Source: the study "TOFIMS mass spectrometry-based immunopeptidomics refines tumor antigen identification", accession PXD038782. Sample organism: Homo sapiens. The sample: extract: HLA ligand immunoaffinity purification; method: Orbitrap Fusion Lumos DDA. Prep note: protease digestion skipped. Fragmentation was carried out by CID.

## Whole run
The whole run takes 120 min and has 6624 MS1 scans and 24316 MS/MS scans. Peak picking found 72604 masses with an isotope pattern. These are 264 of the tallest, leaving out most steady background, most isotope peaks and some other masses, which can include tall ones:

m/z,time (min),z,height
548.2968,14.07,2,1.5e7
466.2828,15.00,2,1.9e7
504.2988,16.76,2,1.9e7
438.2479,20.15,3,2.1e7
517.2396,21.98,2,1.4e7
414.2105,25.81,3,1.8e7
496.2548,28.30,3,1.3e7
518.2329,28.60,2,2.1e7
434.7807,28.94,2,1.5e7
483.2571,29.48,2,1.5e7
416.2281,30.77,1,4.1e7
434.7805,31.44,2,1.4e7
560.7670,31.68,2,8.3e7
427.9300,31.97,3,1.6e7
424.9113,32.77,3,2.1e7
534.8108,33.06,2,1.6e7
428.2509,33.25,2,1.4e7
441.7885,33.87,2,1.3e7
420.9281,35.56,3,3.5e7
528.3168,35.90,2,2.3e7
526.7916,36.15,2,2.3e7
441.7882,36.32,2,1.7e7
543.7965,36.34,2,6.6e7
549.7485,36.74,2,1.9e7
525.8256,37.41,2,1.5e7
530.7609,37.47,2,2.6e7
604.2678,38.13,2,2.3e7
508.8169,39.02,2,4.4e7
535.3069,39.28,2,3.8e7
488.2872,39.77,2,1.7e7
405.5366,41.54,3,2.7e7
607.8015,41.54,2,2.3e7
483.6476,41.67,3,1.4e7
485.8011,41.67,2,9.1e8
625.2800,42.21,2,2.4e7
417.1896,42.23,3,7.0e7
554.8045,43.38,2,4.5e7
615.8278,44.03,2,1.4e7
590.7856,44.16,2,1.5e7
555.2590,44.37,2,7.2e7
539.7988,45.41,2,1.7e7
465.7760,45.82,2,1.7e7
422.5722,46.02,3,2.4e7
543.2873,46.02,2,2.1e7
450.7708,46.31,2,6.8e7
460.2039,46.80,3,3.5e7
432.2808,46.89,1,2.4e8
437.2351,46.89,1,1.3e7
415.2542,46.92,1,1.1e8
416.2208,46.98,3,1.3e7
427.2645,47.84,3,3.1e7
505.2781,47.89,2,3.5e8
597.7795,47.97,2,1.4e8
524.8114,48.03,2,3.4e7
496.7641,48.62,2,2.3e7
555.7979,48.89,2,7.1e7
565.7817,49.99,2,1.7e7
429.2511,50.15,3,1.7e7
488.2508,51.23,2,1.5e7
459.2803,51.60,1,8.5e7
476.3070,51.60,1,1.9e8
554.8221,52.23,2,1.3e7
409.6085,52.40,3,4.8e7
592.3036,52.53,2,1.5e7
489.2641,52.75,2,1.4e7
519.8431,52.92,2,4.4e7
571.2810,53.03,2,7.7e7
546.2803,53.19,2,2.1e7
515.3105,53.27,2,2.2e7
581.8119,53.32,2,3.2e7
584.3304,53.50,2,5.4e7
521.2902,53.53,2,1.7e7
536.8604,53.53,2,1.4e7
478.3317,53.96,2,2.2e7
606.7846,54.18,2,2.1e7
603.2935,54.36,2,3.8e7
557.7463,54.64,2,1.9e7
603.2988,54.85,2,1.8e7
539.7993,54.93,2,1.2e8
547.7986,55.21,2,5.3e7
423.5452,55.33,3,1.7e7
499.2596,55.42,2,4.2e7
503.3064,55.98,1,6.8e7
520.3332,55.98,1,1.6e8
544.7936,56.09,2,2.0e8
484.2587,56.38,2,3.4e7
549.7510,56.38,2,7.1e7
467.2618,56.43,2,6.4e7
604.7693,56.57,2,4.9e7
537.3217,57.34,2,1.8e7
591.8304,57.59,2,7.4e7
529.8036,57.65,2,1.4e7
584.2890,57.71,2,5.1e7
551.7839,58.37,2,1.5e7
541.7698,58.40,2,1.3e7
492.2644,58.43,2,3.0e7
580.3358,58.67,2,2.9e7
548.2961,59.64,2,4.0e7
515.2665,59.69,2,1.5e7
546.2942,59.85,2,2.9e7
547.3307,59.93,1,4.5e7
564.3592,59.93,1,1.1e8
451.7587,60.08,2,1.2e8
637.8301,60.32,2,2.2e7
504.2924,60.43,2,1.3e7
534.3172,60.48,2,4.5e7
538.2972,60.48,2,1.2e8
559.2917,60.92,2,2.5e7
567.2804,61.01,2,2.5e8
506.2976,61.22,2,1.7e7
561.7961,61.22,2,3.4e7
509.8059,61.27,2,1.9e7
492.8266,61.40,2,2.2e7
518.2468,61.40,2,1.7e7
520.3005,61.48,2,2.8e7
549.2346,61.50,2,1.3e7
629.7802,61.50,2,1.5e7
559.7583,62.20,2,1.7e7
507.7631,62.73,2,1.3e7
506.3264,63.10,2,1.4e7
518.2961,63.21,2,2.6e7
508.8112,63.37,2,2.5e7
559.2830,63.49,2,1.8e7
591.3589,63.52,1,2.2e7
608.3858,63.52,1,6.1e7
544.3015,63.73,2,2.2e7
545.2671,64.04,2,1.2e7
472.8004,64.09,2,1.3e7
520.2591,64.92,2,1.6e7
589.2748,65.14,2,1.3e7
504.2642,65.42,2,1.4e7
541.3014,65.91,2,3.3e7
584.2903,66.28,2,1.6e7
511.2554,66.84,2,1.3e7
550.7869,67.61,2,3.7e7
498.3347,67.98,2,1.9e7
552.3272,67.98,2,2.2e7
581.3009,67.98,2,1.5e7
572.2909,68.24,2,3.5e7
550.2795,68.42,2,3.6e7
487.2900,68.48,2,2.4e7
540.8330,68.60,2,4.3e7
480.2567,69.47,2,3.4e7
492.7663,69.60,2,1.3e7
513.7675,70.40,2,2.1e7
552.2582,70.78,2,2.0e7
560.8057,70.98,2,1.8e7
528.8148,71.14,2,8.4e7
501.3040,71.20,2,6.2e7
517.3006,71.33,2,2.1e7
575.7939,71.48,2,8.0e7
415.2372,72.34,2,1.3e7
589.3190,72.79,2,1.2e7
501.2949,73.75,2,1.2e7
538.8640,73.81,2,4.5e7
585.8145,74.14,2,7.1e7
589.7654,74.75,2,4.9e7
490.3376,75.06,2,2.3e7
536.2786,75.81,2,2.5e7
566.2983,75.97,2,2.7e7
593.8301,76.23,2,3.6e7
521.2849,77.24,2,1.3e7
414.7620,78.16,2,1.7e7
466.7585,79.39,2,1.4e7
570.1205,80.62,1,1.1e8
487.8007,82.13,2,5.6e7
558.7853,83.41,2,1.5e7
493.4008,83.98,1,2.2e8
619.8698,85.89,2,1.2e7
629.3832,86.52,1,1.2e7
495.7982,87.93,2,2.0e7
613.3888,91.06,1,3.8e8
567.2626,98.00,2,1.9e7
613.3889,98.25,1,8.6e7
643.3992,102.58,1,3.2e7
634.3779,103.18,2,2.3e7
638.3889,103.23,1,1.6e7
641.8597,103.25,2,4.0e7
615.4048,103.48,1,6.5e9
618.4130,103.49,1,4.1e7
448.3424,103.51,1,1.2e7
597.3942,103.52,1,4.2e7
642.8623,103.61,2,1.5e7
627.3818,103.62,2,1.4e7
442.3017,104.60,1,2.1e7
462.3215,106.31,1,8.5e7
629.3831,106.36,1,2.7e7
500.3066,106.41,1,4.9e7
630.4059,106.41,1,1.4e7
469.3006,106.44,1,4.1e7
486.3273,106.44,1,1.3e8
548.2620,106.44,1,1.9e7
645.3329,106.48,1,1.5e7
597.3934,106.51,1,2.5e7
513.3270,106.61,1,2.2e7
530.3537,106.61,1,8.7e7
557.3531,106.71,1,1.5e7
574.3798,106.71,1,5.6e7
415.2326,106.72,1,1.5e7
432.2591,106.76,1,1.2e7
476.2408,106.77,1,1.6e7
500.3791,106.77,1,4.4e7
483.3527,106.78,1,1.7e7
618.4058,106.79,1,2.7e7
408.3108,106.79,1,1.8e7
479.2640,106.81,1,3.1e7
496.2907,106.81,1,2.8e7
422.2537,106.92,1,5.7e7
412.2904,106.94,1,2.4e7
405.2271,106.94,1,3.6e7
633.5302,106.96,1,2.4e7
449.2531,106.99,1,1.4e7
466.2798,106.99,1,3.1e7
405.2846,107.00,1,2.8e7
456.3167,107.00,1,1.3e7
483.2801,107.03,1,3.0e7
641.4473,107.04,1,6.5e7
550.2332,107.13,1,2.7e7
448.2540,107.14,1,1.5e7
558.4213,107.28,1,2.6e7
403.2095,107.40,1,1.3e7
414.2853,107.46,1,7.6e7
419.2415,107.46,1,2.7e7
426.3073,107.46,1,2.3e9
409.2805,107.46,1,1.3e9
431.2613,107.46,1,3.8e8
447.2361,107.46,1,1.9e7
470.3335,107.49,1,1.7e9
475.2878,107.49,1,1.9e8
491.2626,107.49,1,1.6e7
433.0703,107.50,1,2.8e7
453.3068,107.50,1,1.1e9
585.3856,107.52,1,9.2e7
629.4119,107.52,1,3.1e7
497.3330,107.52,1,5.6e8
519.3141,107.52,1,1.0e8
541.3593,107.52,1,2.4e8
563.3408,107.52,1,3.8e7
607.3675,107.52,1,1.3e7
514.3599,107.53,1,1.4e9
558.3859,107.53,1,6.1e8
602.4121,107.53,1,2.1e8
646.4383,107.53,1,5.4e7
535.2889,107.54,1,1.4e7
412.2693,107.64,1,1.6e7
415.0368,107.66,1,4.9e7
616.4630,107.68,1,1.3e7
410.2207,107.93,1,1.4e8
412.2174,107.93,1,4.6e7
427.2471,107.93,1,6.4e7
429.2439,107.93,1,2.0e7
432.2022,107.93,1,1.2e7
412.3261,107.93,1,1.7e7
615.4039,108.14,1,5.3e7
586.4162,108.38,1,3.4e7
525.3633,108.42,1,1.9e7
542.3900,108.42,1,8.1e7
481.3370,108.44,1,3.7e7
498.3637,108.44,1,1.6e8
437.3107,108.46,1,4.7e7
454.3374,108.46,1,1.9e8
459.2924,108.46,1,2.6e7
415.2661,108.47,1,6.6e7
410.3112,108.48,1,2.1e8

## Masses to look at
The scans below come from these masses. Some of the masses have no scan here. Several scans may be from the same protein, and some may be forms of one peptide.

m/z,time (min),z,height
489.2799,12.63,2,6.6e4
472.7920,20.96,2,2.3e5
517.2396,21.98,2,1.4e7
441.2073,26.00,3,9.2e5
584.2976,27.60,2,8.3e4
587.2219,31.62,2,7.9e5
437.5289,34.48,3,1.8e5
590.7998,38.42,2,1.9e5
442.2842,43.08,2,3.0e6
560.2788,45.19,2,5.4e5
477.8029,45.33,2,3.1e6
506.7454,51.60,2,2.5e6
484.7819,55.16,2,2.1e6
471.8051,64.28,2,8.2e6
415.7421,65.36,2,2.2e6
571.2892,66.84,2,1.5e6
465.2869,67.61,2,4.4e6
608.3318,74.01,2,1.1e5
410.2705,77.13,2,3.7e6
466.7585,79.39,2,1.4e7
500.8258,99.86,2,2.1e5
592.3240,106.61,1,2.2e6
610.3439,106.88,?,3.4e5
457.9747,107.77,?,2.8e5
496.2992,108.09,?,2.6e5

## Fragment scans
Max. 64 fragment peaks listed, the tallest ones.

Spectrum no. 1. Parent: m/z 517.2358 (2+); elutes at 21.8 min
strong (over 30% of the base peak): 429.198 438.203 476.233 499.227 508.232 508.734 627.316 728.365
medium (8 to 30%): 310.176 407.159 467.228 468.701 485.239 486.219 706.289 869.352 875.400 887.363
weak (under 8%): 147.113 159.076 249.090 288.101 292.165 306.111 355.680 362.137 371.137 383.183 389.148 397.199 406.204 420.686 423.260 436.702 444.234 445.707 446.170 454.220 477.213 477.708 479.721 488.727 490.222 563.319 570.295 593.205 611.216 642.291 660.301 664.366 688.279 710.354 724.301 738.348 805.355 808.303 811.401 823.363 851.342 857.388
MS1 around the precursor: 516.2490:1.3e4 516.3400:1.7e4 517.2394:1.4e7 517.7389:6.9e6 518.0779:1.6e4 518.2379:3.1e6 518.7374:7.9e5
Candidates, best first:
1. DQYGM(+15.99)LYK, probability 0.98
Protein: Ataxin-1-like (ATXN1L, P0C7T5)
Peak annotations:
y1: 147.113
y2-H2O: 292.165
y2: 310.176
b3-H2O: 389.148
b3: 407.159
y3: 423.260
b4-H2O: 446.170
prec-CH4SO^2: 485.239
prec-H2O^2: 508.232
y5-CH4SO: 563.319
y4: 570.295
b5-H2O: 593.205
b5: 611.216
y5: 627.316
b6-CH4SO: 660.301
b6-H2O: 706.289
b6: 724.301
b7-CH4SO: 823.363
b7-H2O: 869.352
b7: 887.363

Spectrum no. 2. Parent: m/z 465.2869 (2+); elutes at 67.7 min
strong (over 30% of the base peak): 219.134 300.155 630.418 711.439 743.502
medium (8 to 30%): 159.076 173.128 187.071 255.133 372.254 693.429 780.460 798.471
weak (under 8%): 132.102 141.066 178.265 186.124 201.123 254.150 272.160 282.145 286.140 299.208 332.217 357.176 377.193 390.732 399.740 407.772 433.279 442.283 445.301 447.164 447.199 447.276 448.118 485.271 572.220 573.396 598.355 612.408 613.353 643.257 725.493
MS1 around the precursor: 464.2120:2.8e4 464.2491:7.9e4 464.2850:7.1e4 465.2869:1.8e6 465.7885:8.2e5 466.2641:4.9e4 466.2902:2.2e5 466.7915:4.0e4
Candidates, best first:
1. DALGKLISI, probability 0.99
Protein: Stalled ribosome sensor GCN1 (GCN1, Q92616)
Peak annotations:
y1: 132.102
a2: 159.076
int. GK: 186.124
b2: 187.071
y2-H2O: 201.123
y2: 219.134
a3: 272.160
b3-H2O: 282.145
int. LGK: 299.208
b3: 300.155
y3: 332.217
b4: 357.176
y7^2: 372.254
b8-H2O^2: 390.732
b8^2: 399.740
y8^2: 407.772
y4: 445.301
b5: 485.271
y5: 573.396
b6: 598.355
y6-H2O: 612.408
y6: 630.418
b7-H2O: 693.429
b7: 711.439
y7-H2O: 725.493
y7: 743.502
b8-H2O: 780.460
b8: 798.471

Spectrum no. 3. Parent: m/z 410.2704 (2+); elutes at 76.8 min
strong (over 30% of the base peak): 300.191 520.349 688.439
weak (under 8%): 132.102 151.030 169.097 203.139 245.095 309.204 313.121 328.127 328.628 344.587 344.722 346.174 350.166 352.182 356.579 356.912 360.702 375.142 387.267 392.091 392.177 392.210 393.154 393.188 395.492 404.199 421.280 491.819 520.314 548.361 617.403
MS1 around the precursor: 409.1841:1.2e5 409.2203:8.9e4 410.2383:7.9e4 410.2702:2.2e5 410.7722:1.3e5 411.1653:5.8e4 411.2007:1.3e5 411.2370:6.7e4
Candidates, best first:
1. LPPLVPAI, probability 0.90
2. PPLVLPAL, probability 0.05
Protein: Stalled ribosome sensor GCN1 (GCN1, Q92616)
Peak annotations under the best match:
y1: 132.102
int. PA: 169.097
y2: 203.139
y3: 300.191
b4: 421.280
b5: 520.349
b6: 617.403
b7: 688.439

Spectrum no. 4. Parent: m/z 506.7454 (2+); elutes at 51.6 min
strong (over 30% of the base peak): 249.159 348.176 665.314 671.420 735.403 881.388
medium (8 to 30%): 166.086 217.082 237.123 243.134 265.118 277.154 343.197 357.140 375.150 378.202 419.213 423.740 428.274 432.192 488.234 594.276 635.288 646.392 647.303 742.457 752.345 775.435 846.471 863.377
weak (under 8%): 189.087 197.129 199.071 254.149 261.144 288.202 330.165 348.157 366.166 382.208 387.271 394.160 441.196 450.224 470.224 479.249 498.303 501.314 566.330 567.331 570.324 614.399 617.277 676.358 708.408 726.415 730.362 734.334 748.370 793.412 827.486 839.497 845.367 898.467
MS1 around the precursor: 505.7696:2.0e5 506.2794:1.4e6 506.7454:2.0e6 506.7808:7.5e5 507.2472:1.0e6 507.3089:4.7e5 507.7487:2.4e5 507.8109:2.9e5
Candidates, best first:
1. TYIESASEL, probability 0.99
Protein: Polypeptide N-acetylgalactosaminyltransferase 14 (GALNT14, Q96FL9)
Peak annotations:
int. ES-CO: 189.087
int. ES-H2O: 199.071
int. ES: 217.082
a2: 237.123
y2-H2O: 243.134
int. YI-CO: 249.159
y2: 261.144
b2: 265.118
int. YI: 277.154
y3-H2O: 330.165
y3: 348.176
int. ESAS: 375.150
b3: 378.202
y4: 419.213
y5-H2O: 488.234
b5: 594.276
y6-H2O: 617.277
y6: 635.288
b6-H2O: 647.303
b6: 665.314
y7-H2O: 730.362
b7-H2O: 734.334
y7: 748.370
b7: 752.345
b8-H2O: 863.377
b8: 881.388
Looks chimeric with: GTIAGLNVLR (2+), giving y2 288.202, b4 343.197, y3 387.271, y4 501.314, y5 614.399, y6 671.420, b8 726.415, y7 742.457, b9 839.497

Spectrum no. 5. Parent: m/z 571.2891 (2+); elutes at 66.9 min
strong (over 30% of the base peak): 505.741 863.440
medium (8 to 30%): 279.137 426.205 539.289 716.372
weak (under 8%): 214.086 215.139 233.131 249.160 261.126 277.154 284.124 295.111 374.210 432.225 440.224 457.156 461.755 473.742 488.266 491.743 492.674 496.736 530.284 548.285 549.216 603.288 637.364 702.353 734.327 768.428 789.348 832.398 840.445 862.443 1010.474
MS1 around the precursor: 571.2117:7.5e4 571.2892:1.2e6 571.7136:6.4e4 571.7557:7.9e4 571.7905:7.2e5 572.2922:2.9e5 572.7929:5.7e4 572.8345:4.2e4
Candidates, best first:
1. RPADYLFM(+15.99)L, probability 0.99
Protein: Derlin-1 (DERL1, Q9BUN8)
Peak annotations:
y2-CH4SO: 215.139
int. YL-CO: 249.160
y2-H2O: 261.126
int. YL: 277.154
y2: 279.137
int. PAD: 284.124
int. FM(+15.99): 295.111
y3: 426.205
b7^2: 432.225
b4: 440.224
b8-H2O^2: 496.736
b8^2: 505.741
y4: 539.289
b5: 603.288
y5: 702.353
b6: 716.372
b7: 863.440
b8: 1010.474

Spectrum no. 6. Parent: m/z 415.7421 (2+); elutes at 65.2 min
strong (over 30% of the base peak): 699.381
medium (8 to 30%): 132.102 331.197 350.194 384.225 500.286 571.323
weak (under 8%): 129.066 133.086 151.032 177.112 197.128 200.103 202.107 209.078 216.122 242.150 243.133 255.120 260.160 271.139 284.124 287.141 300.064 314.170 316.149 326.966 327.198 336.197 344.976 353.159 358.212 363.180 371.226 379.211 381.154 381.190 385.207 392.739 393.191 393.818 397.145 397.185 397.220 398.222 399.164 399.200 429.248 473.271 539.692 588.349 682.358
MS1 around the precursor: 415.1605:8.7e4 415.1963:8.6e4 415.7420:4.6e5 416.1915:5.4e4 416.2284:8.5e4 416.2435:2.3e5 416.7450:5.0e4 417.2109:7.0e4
Candidates, best first: no confident match

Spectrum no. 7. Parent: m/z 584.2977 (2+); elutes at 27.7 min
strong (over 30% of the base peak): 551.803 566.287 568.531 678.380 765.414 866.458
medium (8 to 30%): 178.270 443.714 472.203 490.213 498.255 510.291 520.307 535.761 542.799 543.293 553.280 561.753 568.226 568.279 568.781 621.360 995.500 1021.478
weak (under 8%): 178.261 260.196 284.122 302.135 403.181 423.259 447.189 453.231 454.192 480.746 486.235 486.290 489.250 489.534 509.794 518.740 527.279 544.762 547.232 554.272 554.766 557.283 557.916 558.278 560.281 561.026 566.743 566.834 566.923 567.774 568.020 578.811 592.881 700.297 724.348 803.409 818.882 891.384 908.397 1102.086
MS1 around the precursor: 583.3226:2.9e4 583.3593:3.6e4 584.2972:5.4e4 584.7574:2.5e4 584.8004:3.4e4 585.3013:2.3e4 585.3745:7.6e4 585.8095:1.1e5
Candidates, best first:
1. ATETSGPTYIK, probability 0.99
Protein: Uncharacterized aarF domain-containing protein kinase 2 (ADCK2, Q7Z695)
Peak annotations:
y2: 260.196
b3-H2O: 284.122
b3: 302.135
b4: 403.181
y3: 423.259
b5-H2O: 472.203
y9-H2O^2: 489.250
b5: 490.213
y9^2: 498.255
b6: 547.232
y5: 621.360
y6: 678.380
y7: 765.414
y8: 866.458
b9: 908.397
y9: 995.500
b10: 1021.478

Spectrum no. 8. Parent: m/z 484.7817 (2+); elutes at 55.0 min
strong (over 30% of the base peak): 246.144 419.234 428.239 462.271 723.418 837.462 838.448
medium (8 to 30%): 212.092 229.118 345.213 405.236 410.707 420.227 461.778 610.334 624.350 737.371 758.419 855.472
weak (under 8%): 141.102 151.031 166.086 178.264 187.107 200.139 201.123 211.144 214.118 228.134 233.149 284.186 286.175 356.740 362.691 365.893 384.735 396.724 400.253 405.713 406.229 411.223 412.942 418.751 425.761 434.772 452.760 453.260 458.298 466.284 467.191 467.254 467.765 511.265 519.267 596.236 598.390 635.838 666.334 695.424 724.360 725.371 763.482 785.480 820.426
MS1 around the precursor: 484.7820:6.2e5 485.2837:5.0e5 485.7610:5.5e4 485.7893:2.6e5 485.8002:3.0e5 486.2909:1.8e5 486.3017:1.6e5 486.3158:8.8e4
Candidates, best first:
1. IPYHIVNI, probability 0.99
Protein: Serine--tRNA ligase, cytoplasmic (SARS1, P49591)
Peak annotations:
b2: 211.144
int. VN: 214.118
y2-H2O: 228.134
y2-NH3: 229.118
y2: 246.144
y3: 345.213
b7^2: 419.234
y7^2: 428.239
y4: 458.298
b4: 511.265
int. PYHIV: 610.334
b5: 624.350
a6: 695.424
b6: 723.418
y6: 758.419
b7-NH3: 820.426
b7: 837.462
y7-NH3: 838.448
y7: 855.472

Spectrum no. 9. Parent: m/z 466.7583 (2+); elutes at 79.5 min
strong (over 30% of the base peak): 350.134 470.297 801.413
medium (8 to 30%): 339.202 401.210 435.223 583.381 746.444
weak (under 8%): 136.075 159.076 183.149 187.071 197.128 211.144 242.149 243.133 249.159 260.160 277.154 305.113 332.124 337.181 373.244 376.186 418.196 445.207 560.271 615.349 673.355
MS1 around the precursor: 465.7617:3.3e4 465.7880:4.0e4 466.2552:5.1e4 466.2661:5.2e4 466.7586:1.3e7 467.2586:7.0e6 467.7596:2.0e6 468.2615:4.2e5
Candidates, best first:
1. DAYIPLQI, probability 0.99
Protein: PIH1 domain-containing protein 1 (PIH1D1, Q9NWS0)
Peak annotations:
immonium Y: 136.075
a2: 159.076
int. IP-CO: 183.149
b2: 187.071
int. IP: 211.144
y2-H2O: 242.149
y2-NH3: 243.133
int. YI-CO: 249.159
y2: 260.160
int. YI: 277.154
b3-H2O: 332.124
int. PLQ: 339.202
b3: 350.134
y3: 373.244
b4-H2O: 445.207
y4: 470.297
b5: 560.271
y5: 583.381
b6: 673.355
y6: 746.444
b7: 801.413

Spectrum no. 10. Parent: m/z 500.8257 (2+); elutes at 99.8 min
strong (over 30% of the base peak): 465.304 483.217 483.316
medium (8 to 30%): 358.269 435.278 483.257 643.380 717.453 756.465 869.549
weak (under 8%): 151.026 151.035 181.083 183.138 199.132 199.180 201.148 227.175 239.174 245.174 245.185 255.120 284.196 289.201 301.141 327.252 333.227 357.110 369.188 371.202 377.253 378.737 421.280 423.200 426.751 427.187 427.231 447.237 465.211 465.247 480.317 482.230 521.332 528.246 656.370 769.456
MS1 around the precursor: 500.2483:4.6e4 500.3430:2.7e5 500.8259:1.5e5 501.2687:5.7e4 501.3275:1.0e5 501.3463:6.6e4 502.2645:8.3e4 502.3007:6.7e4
Candidates, best first:
1. VALPVYLLI, probability 0.99
Protein: Phosphatidylinositol N-acetylglucosaminyltransferase subunit P (PIGP, P57054)
Peak annotations:
y2-H2O: 227.175
y2: 245.185
b3: 284.196
y3: 358.269
b5: 480.317
y4: 521.332
b6: 643.380
y6: 717.453
b7: 756.465
b8: 869.549

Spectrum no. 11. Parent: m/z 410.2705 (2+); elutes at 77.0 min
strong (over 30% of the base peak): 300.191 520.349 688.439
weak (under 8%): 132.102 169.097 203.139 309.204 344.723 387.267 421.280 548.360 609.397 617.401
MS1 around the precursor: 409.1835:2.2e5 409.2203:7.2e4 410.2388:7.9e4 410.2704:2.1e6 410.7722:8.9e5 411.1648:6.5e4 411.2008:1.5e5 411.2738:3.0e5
The same precursor as scan 3 and at about the same time. The peaks in common include that scan's b4, b5, b6, b7, y1, y2 and y3.
Candidates, best first:
1. LPPLVPAI, probability 0.98
Protein: Stalled ribosome sensor GCN1 (GCN1, Q92616)
Peak annotations:
y1: 132.102
int. PA: 169.097
y2: 203.139
y3: 300.191
b4: 421.280
b5: 520.349
y6: 609.397
b6: 617.401
b7: 688.439

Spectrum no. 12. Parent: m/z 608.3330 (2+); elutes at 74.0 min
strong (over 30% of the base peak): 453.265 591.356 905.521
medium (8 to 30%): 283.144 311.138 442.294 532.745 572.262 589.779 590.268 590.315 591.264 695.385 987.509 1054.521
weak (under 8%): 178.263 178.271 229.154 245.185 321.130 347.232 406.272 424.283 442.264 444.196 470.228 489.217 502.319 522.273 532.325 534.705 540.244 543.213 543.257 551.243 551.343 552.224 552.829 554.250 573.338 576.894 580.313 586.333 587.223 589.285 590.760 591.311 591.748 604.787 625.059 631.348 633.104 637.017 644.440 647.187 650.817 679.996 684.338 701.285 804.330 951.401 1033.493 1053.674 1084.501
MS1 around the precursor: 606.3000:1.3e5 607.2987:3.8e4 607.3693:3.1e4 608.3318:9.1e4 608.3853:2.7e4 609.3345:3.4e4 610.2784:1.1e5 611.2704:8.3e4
Candidates, best first:
1. FYPIYFRPL, probability 0.98
Protein: Small integral membrane protein 20 (SMIM20, Q8N5G0)
Peak annotations:
y2: 229.154
a2: 283.144
b2: 311.138
y7^2: 453.265
y4: 532.325
b5: 684.338
y5: 695.385
y7: 905.521
b7: 987.509

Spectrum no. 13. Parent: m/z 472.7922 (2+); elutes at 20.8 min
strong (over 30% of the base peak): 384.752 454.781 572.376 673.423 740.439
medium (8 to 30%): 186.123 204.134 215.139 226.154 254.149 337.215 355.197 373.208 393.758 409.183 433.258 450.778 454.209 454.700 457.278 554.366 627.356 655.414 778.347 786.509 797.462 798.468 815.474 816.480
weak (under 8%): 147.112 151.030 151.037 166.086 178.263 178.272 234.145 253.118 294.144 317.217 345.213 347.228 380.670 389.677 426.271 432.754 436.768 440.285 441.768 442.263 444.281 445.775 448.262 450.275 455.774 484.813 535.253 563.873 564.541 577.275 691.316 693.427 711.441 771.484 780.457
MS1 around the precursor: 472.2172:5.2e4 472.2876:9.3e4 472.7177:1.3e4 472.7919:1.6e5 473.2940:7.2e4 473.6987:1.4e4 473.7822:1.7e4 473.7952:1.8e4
Candidates, best first:
1. GTITPKISK, probability 0.99
Protein: Target of Nesh-SH3 (ABI3BP, Q7Z7G0)
Peak annotations:
y1: 147.112
int. TI: 215.139
int. PK: 226.154
y2: 234.145
b3-H2O: 254.149
y6^2: 337.215
a4: 345.213
y3: 347.228
b4-H2O: 355.197
b4: 373.208
y7-H2O^2: 384.752
y7^2: 393.758
int. PKIS: 426.271
int. ITPK: 440.285
y8^2: 444.281
y5-H2O: 554.366
y5: 572.376
y6-H2O: 655.414
y6: 673.423
b7-H2O: 693.427
b7: 711.441
b8-H2O: 780.457
y7: 786.509
b8: 798.468

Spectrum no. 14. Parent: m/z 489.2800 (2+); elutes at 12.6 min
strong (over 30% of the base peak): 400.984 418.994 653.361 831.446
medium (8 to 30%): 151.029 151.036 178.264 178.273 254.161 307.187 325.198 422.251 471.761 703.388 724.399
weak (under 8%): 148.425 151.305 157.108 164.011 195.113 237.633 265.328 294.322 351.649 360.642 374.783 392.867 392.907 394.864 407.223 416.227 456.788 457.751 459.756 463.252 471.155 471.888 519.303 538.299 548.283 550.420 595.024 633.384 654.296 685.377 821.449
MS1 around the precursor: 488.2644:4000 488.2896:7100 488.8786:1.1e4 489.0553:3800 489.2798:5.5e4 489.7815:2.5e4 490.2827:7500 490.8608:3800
Candidates, best first:
1. RPAPPPSQK, probability 0.99
Protein: Target of Nesh-SH3 (ABI3BP, Q7Z7G0)
Peak annotations:
b2: 254.161
b3-H2O: 307.187
b3: 325.198
b8-H2O^2: 407.223
b8^2: 416.227
b4: 422.251
b5: 519.303
y5-H2O: 538.299
y6: 653.361
b7-H2O: 685.377
b7: 703.388
y7: 724.399
y8: 821.449
b8: 831.446

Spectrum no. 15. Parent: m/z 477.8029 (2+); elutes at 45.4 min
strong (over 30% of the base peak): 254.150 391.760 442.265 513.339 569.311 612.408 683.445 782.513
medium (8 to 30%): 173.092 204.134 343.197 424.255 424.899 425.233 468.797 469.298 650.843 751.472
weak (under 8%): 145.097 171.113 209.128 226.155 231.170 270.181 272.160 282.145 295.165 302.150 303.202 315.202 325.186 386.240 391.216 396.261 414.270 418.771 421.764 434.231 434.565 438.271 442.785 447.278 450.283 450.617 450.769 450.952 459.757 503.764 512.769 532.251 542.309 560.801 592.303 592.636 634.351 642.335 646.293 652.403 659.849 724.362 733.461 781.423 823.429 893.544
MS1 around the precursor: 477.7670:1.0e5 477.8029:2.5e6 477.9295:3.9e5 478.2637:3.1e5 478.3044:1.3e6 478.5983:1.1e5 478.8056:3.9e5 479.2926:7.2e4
Candidates, best first:
1. ATVAVPLVGK, probability 0.99
Protein: Derlin-1 (DERL1, Q9BUN8)
Peak annotations:
a2: 145.097
int. VA: 171.113
b2: 173.092
y2: 204.134
b3-H2O: 254.150
int. VAV: 270.181
b3: 272.160
y3: 303.202
a4: 315.202
b4-H2O: 325.186
b4: 343.197
y8^2: 391.760
a5: 414.270
b5-H2O: 424.255
b5: 442.265
prec-H2O^2: 468.797
y5: 513.339
y6: 612.408
b7: 652.403
y7: 683.445
b8-H2O: 733.461
b8: 751.472
y8: 782.513

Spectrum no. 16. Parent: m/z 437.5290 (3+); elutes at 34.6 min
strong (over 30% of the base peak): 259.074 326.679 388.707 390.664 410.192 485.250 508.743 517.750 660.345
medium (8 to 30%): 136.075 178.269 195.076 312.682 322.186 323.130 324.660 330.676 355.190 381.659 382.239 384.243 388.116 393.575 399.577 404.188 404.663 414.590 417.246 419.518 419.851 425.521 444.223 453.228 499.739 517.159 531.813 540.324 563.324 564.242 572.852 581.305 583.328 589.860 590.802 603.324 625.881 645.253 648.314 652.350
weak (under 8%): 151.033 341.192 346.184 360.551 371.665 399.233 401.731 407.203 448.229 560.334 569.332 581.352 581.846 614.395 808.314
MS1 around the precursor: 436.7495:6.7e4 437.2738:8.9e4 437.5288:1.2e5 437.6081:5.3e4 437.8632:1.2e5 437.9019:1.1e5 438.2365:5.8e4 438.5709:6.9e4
Candidates, best first:
1. EM(+15.99)EEKYYRF, probability 0.99
Protein: Chromodomain-helicase-DNA-binding protein 3 (CHD3, Q12873)
Peak annotations:
immonium Y: 136.075
b2-H2O: 259.074
y2: 322.186
b5-H2O^2: 323.130
y4^2: 324.660
b3-H2O: 388.116
y5^2: 388.707
b6-H2O^2: 404.663
y6-H2O^2: 444.223
y6^2: 453.228
y3: 485.250
y7-H2O^2: 508.743
b4-H2O: 517.159
y7^2: 517.750
b8-H2O^2: 564.242
b5-H2O: 645.253
y4: 648.314
b6-H2O: 808.314

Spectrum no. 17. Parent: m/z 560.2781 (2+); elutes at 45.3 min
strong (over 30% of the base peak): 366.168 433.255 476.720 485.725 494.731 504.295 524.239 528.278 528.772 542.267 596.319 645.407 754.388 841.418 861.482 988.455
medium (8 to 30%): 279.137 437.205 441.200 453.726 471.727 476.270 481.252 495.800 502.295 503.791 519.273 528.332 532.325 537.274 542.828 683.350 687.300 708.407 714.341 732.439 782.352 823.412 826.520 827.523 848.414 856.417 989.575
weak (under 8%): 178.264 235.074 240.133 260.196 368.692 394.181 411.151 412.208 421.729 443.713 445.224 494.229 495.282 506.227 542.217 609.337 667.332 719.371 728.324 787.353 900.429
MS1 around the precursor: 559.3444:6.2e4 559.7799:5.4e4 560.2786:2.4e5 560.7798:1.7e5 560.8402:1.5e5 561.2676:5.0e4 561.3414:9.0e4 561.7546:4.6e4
Candidates, best first:
1. RYLYSASM(+15.99)L, probability 0.99
Protein: NEDD4-like E3 ubiquitin-protein ligase WWP1 (WWP1, Q9H0M0)
Peak annotations:
int. SM(+15.99): 235.074
y2: 279.137
y3: 366.168
b6-H2O^2: 368.692
b7-H2O^2: 412.208
b3: 433.255
y4: 437.205
b8-H2O^2: 485.725
b8^2: 494.731
y5-H2O: 506.227
y5: 524.239
prec-CH4SO^2: 528.278
b4: 596.319
b5: 683.350
y6: 687.300
b6: 754.388
b7-H2O: 823.412
b7: 841.418
b8: 988.455
Looks chimeric with: RYLVISEKL (2+), giving y2 260.196, y4 476.270, b4 532.325, b5 645.407, b6 732.439, b7 861.482, b8 989.575

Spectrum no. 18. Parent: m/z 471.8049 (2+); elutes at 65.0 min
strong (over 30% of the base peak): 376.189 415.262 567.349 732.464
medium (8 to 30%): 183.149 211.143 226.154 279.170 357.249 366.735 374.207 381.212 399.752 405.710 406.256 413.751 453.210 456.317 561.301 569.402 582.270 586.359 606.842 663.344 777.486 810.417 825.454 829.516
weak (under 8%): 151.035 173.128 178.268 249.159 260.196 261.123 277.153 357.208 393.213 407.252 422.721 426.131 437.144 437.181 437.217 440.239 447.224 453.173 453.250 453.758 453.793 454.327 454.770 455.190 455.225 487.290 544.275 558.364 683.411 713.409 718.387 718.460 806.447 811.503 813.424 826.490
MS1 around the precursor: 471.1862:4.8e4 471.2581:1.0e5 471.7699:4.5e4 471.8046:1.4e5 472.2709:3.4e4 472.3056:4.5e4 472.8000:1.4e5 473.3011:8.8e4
Candidates, best first:
1. LPYLVPKL, probability 0.99
Protein: Stalled ribosome sensor GCN1 (GCN1, Q92616)
Peak annotations:
a2: 183.149
b2: 211.143
int. PK: 226.154
int. YL-CO: 249.159
y2: 260.196
int. PY: 261.123
int. YL: 277.153
y3: 357.249
y6^2: 366.735
b3: 374.207
b7^2: 406.256
y7^2: 415.262
y4: 456.317
b4: 487.290
a5: 558.364
y5: 569.402
b5: 586.359
b6: 683.411
y6: 732.464
b7: 811.503
y7: 829.516

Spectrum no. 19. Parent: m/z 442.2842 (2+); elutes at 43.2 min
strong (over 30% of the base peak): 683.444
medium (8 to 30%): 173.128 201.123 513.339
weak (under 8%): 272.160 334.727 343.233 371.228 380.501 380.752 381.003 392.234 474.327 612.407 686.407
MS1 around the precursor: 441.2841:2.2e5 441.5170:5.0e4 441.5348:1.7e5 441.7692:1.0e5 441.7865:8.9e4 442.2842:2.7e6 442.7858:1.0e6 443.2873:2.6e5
Compared with scan 15, this peptide measures about 71.04 Da lighter. Shared peaks include scan 15's y5, y6 and y7. Moved by the same mass: that scan's b3 to 201.123 (b2 here), b4 to 272.160 (b3 here), b5 to 371.228 (b4 here).
Candidates, best first:
1. TVAVPLVGK, probability 0.90
Protein: Derlin-1 (DERL1, Q9BUN8)
Peak annotations:
a2: 173.128
b2: 201.123
b3: 272.160
a4: 343.233
b4: 371.228
y5: 513.339
y6: 612.407
y7: 683.444

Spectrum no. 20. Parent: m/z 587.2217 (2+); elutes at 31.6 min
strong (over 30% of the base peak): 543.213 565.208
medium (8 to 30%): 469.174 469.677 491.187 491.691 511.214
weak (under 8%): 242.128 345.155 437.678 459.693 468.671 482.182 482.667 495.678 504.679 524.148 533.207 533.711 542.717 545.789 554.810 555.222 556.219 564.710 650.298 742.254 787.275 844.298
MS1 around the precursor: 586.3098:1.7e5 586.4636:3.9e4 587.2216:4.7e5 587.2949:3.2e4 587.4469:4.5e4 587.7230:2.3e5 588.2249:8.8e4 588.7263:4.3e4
Candidates, best first: no reliable match

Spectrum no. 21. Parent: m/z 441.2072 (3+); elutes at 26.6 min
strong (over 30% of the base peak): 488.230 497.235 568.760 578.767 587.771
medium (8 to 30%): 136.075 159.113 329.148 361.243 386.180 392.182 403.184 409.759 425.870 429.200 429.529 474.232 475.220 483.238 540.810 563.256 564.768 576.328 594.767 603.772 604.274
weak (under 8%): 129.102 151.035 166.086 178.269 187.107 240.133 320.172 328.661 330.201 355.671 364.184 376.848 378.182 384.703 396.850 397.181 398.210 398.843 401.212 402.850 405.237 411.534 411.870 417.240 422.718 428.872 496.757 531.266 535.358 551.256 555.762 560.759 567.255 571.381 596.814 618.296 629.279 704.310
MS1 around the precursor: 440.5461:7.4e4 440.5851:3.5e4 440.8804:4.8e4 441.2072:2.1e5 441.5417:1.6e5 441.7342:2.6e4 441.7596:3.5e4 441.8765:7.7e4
Candidates, best first:
1. RYPNSHTHYF, probability 0.99
Protein: CCR4-NOT transcription complex subunit 1 (CNOT1, A5YKK6)
Peak annotations:
immonium Y: 136.075
y1: 166.086
b2: 320.172
y2: 329.148
b6^2: 378.182
b8-H2O^2: 488.230
b8^2: 497.235
b4: 531.266
y4: 567.255
b9^2: 578.767
b5: 618.296
y5: 704.310

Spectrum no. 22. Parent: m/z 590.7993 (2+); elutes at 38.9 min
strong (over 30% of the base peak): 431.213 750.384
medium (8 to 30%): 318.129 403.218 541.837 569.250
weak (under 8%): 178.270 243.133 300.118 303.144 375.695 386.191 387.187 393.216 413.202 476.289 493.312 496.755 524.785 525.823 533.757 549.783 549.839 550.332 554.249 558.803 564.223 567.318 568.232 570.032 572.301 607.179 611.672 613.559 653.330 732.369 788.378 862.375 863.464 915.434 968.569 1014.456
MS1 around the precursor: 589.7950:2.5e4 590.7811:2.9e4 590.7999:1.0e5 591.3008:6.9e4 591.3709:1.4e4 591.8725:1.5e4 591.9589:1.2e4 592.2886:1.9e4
Candidates, best first:
1. STEIPPYVM(+15.99)K, probability 0.99
Protein: TM2 domain-containing protein 3 (TM2D3, Q9BRN9)
Peak annotations:
int. EI: 243.133
b3-H2O: 300.118
b3: 318.129
y6^2: 375.695
y3: 393.216
a4: 403.218
b4-H2O: 413.202
b4: 431.213
y8^2: 496.755
y5: 653.330
y6: 750.384
b7: 788.378
y7: 863.464

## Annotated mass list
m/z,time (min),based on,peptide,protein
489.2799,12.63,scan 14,RPAPPPSQK,ABI3BP
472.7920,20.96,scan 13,GTITPKISK,ABI3BP
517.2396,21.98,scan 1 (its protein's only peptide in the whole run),DQYGM(+15.99)LYK,ATXN1L (rests on one peptide)
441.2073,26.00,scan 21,RYPNSHTHYF,CNOT1
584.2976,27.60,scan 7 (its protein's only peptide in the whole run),ATETSGPTYIK,ADCK2 (rests on one peptide)
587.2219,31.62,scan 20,unknown,-
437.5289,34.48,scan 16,EM(+15.99)EEKYYRF,CHD3
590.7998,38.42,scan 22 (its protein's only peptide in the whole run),STEIPPYVM(+15.99)K,TM2D3 (rests on one peptide)
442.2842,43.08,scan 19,TVAVPLVGK,DERL1
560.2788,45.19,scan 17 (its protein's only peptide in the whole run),RYLYSASM(+15.99)L,WWP1 (rests on one peptide)
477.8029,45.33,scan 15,ATVAVPLVGK,DERL1
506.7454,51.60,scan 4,TYIESASEL,GALNT14
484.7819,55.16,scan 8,IPYHIVNI,SARS1
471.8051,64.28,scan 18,LPYLVPKL,GCN1
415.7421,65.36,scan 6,unknown,-
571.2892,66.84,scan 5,RPADYLFM(+15.99)L,DERL1
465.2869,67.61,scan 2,DALGKLISI,GCN1
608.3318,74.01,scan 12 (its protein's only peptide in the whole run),FYPIYFRPL,SMIM20 (rests on one peptide)
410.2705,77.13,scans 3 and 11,LPPLVPAI,GCN1
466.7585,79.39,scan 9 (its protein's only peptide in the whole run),DAYIPLQI,PIH1D1 (rests on one peptide)
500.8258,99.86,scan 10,VALPVYLLI,PIGP
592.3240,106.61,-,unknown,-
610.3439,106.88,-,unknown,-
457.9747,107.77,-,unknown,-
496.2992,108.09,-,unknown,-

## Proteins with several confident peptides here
- Scans 2, 3, 11 and 18: 3 peptides of Stalled ribosome sensor GCN1 (GCN1, Q92616). These scans cover residues 1363-1370, 2077-2084 and 2369-2377 of its 2671 residues.
- Scans 5, 15 and 19: 3 peptides of Derlin-1 (DERL1, Q9BUN8). These scans cover residues 21-30 and 94-102 of its 251 residues.
- Scans 13 and 14: 2 peptides of Target of Nesh-SH3 (ABI3BP, Q7Z7G0). These scans cover residues 97-105 and 483-491 of its 1068 residues.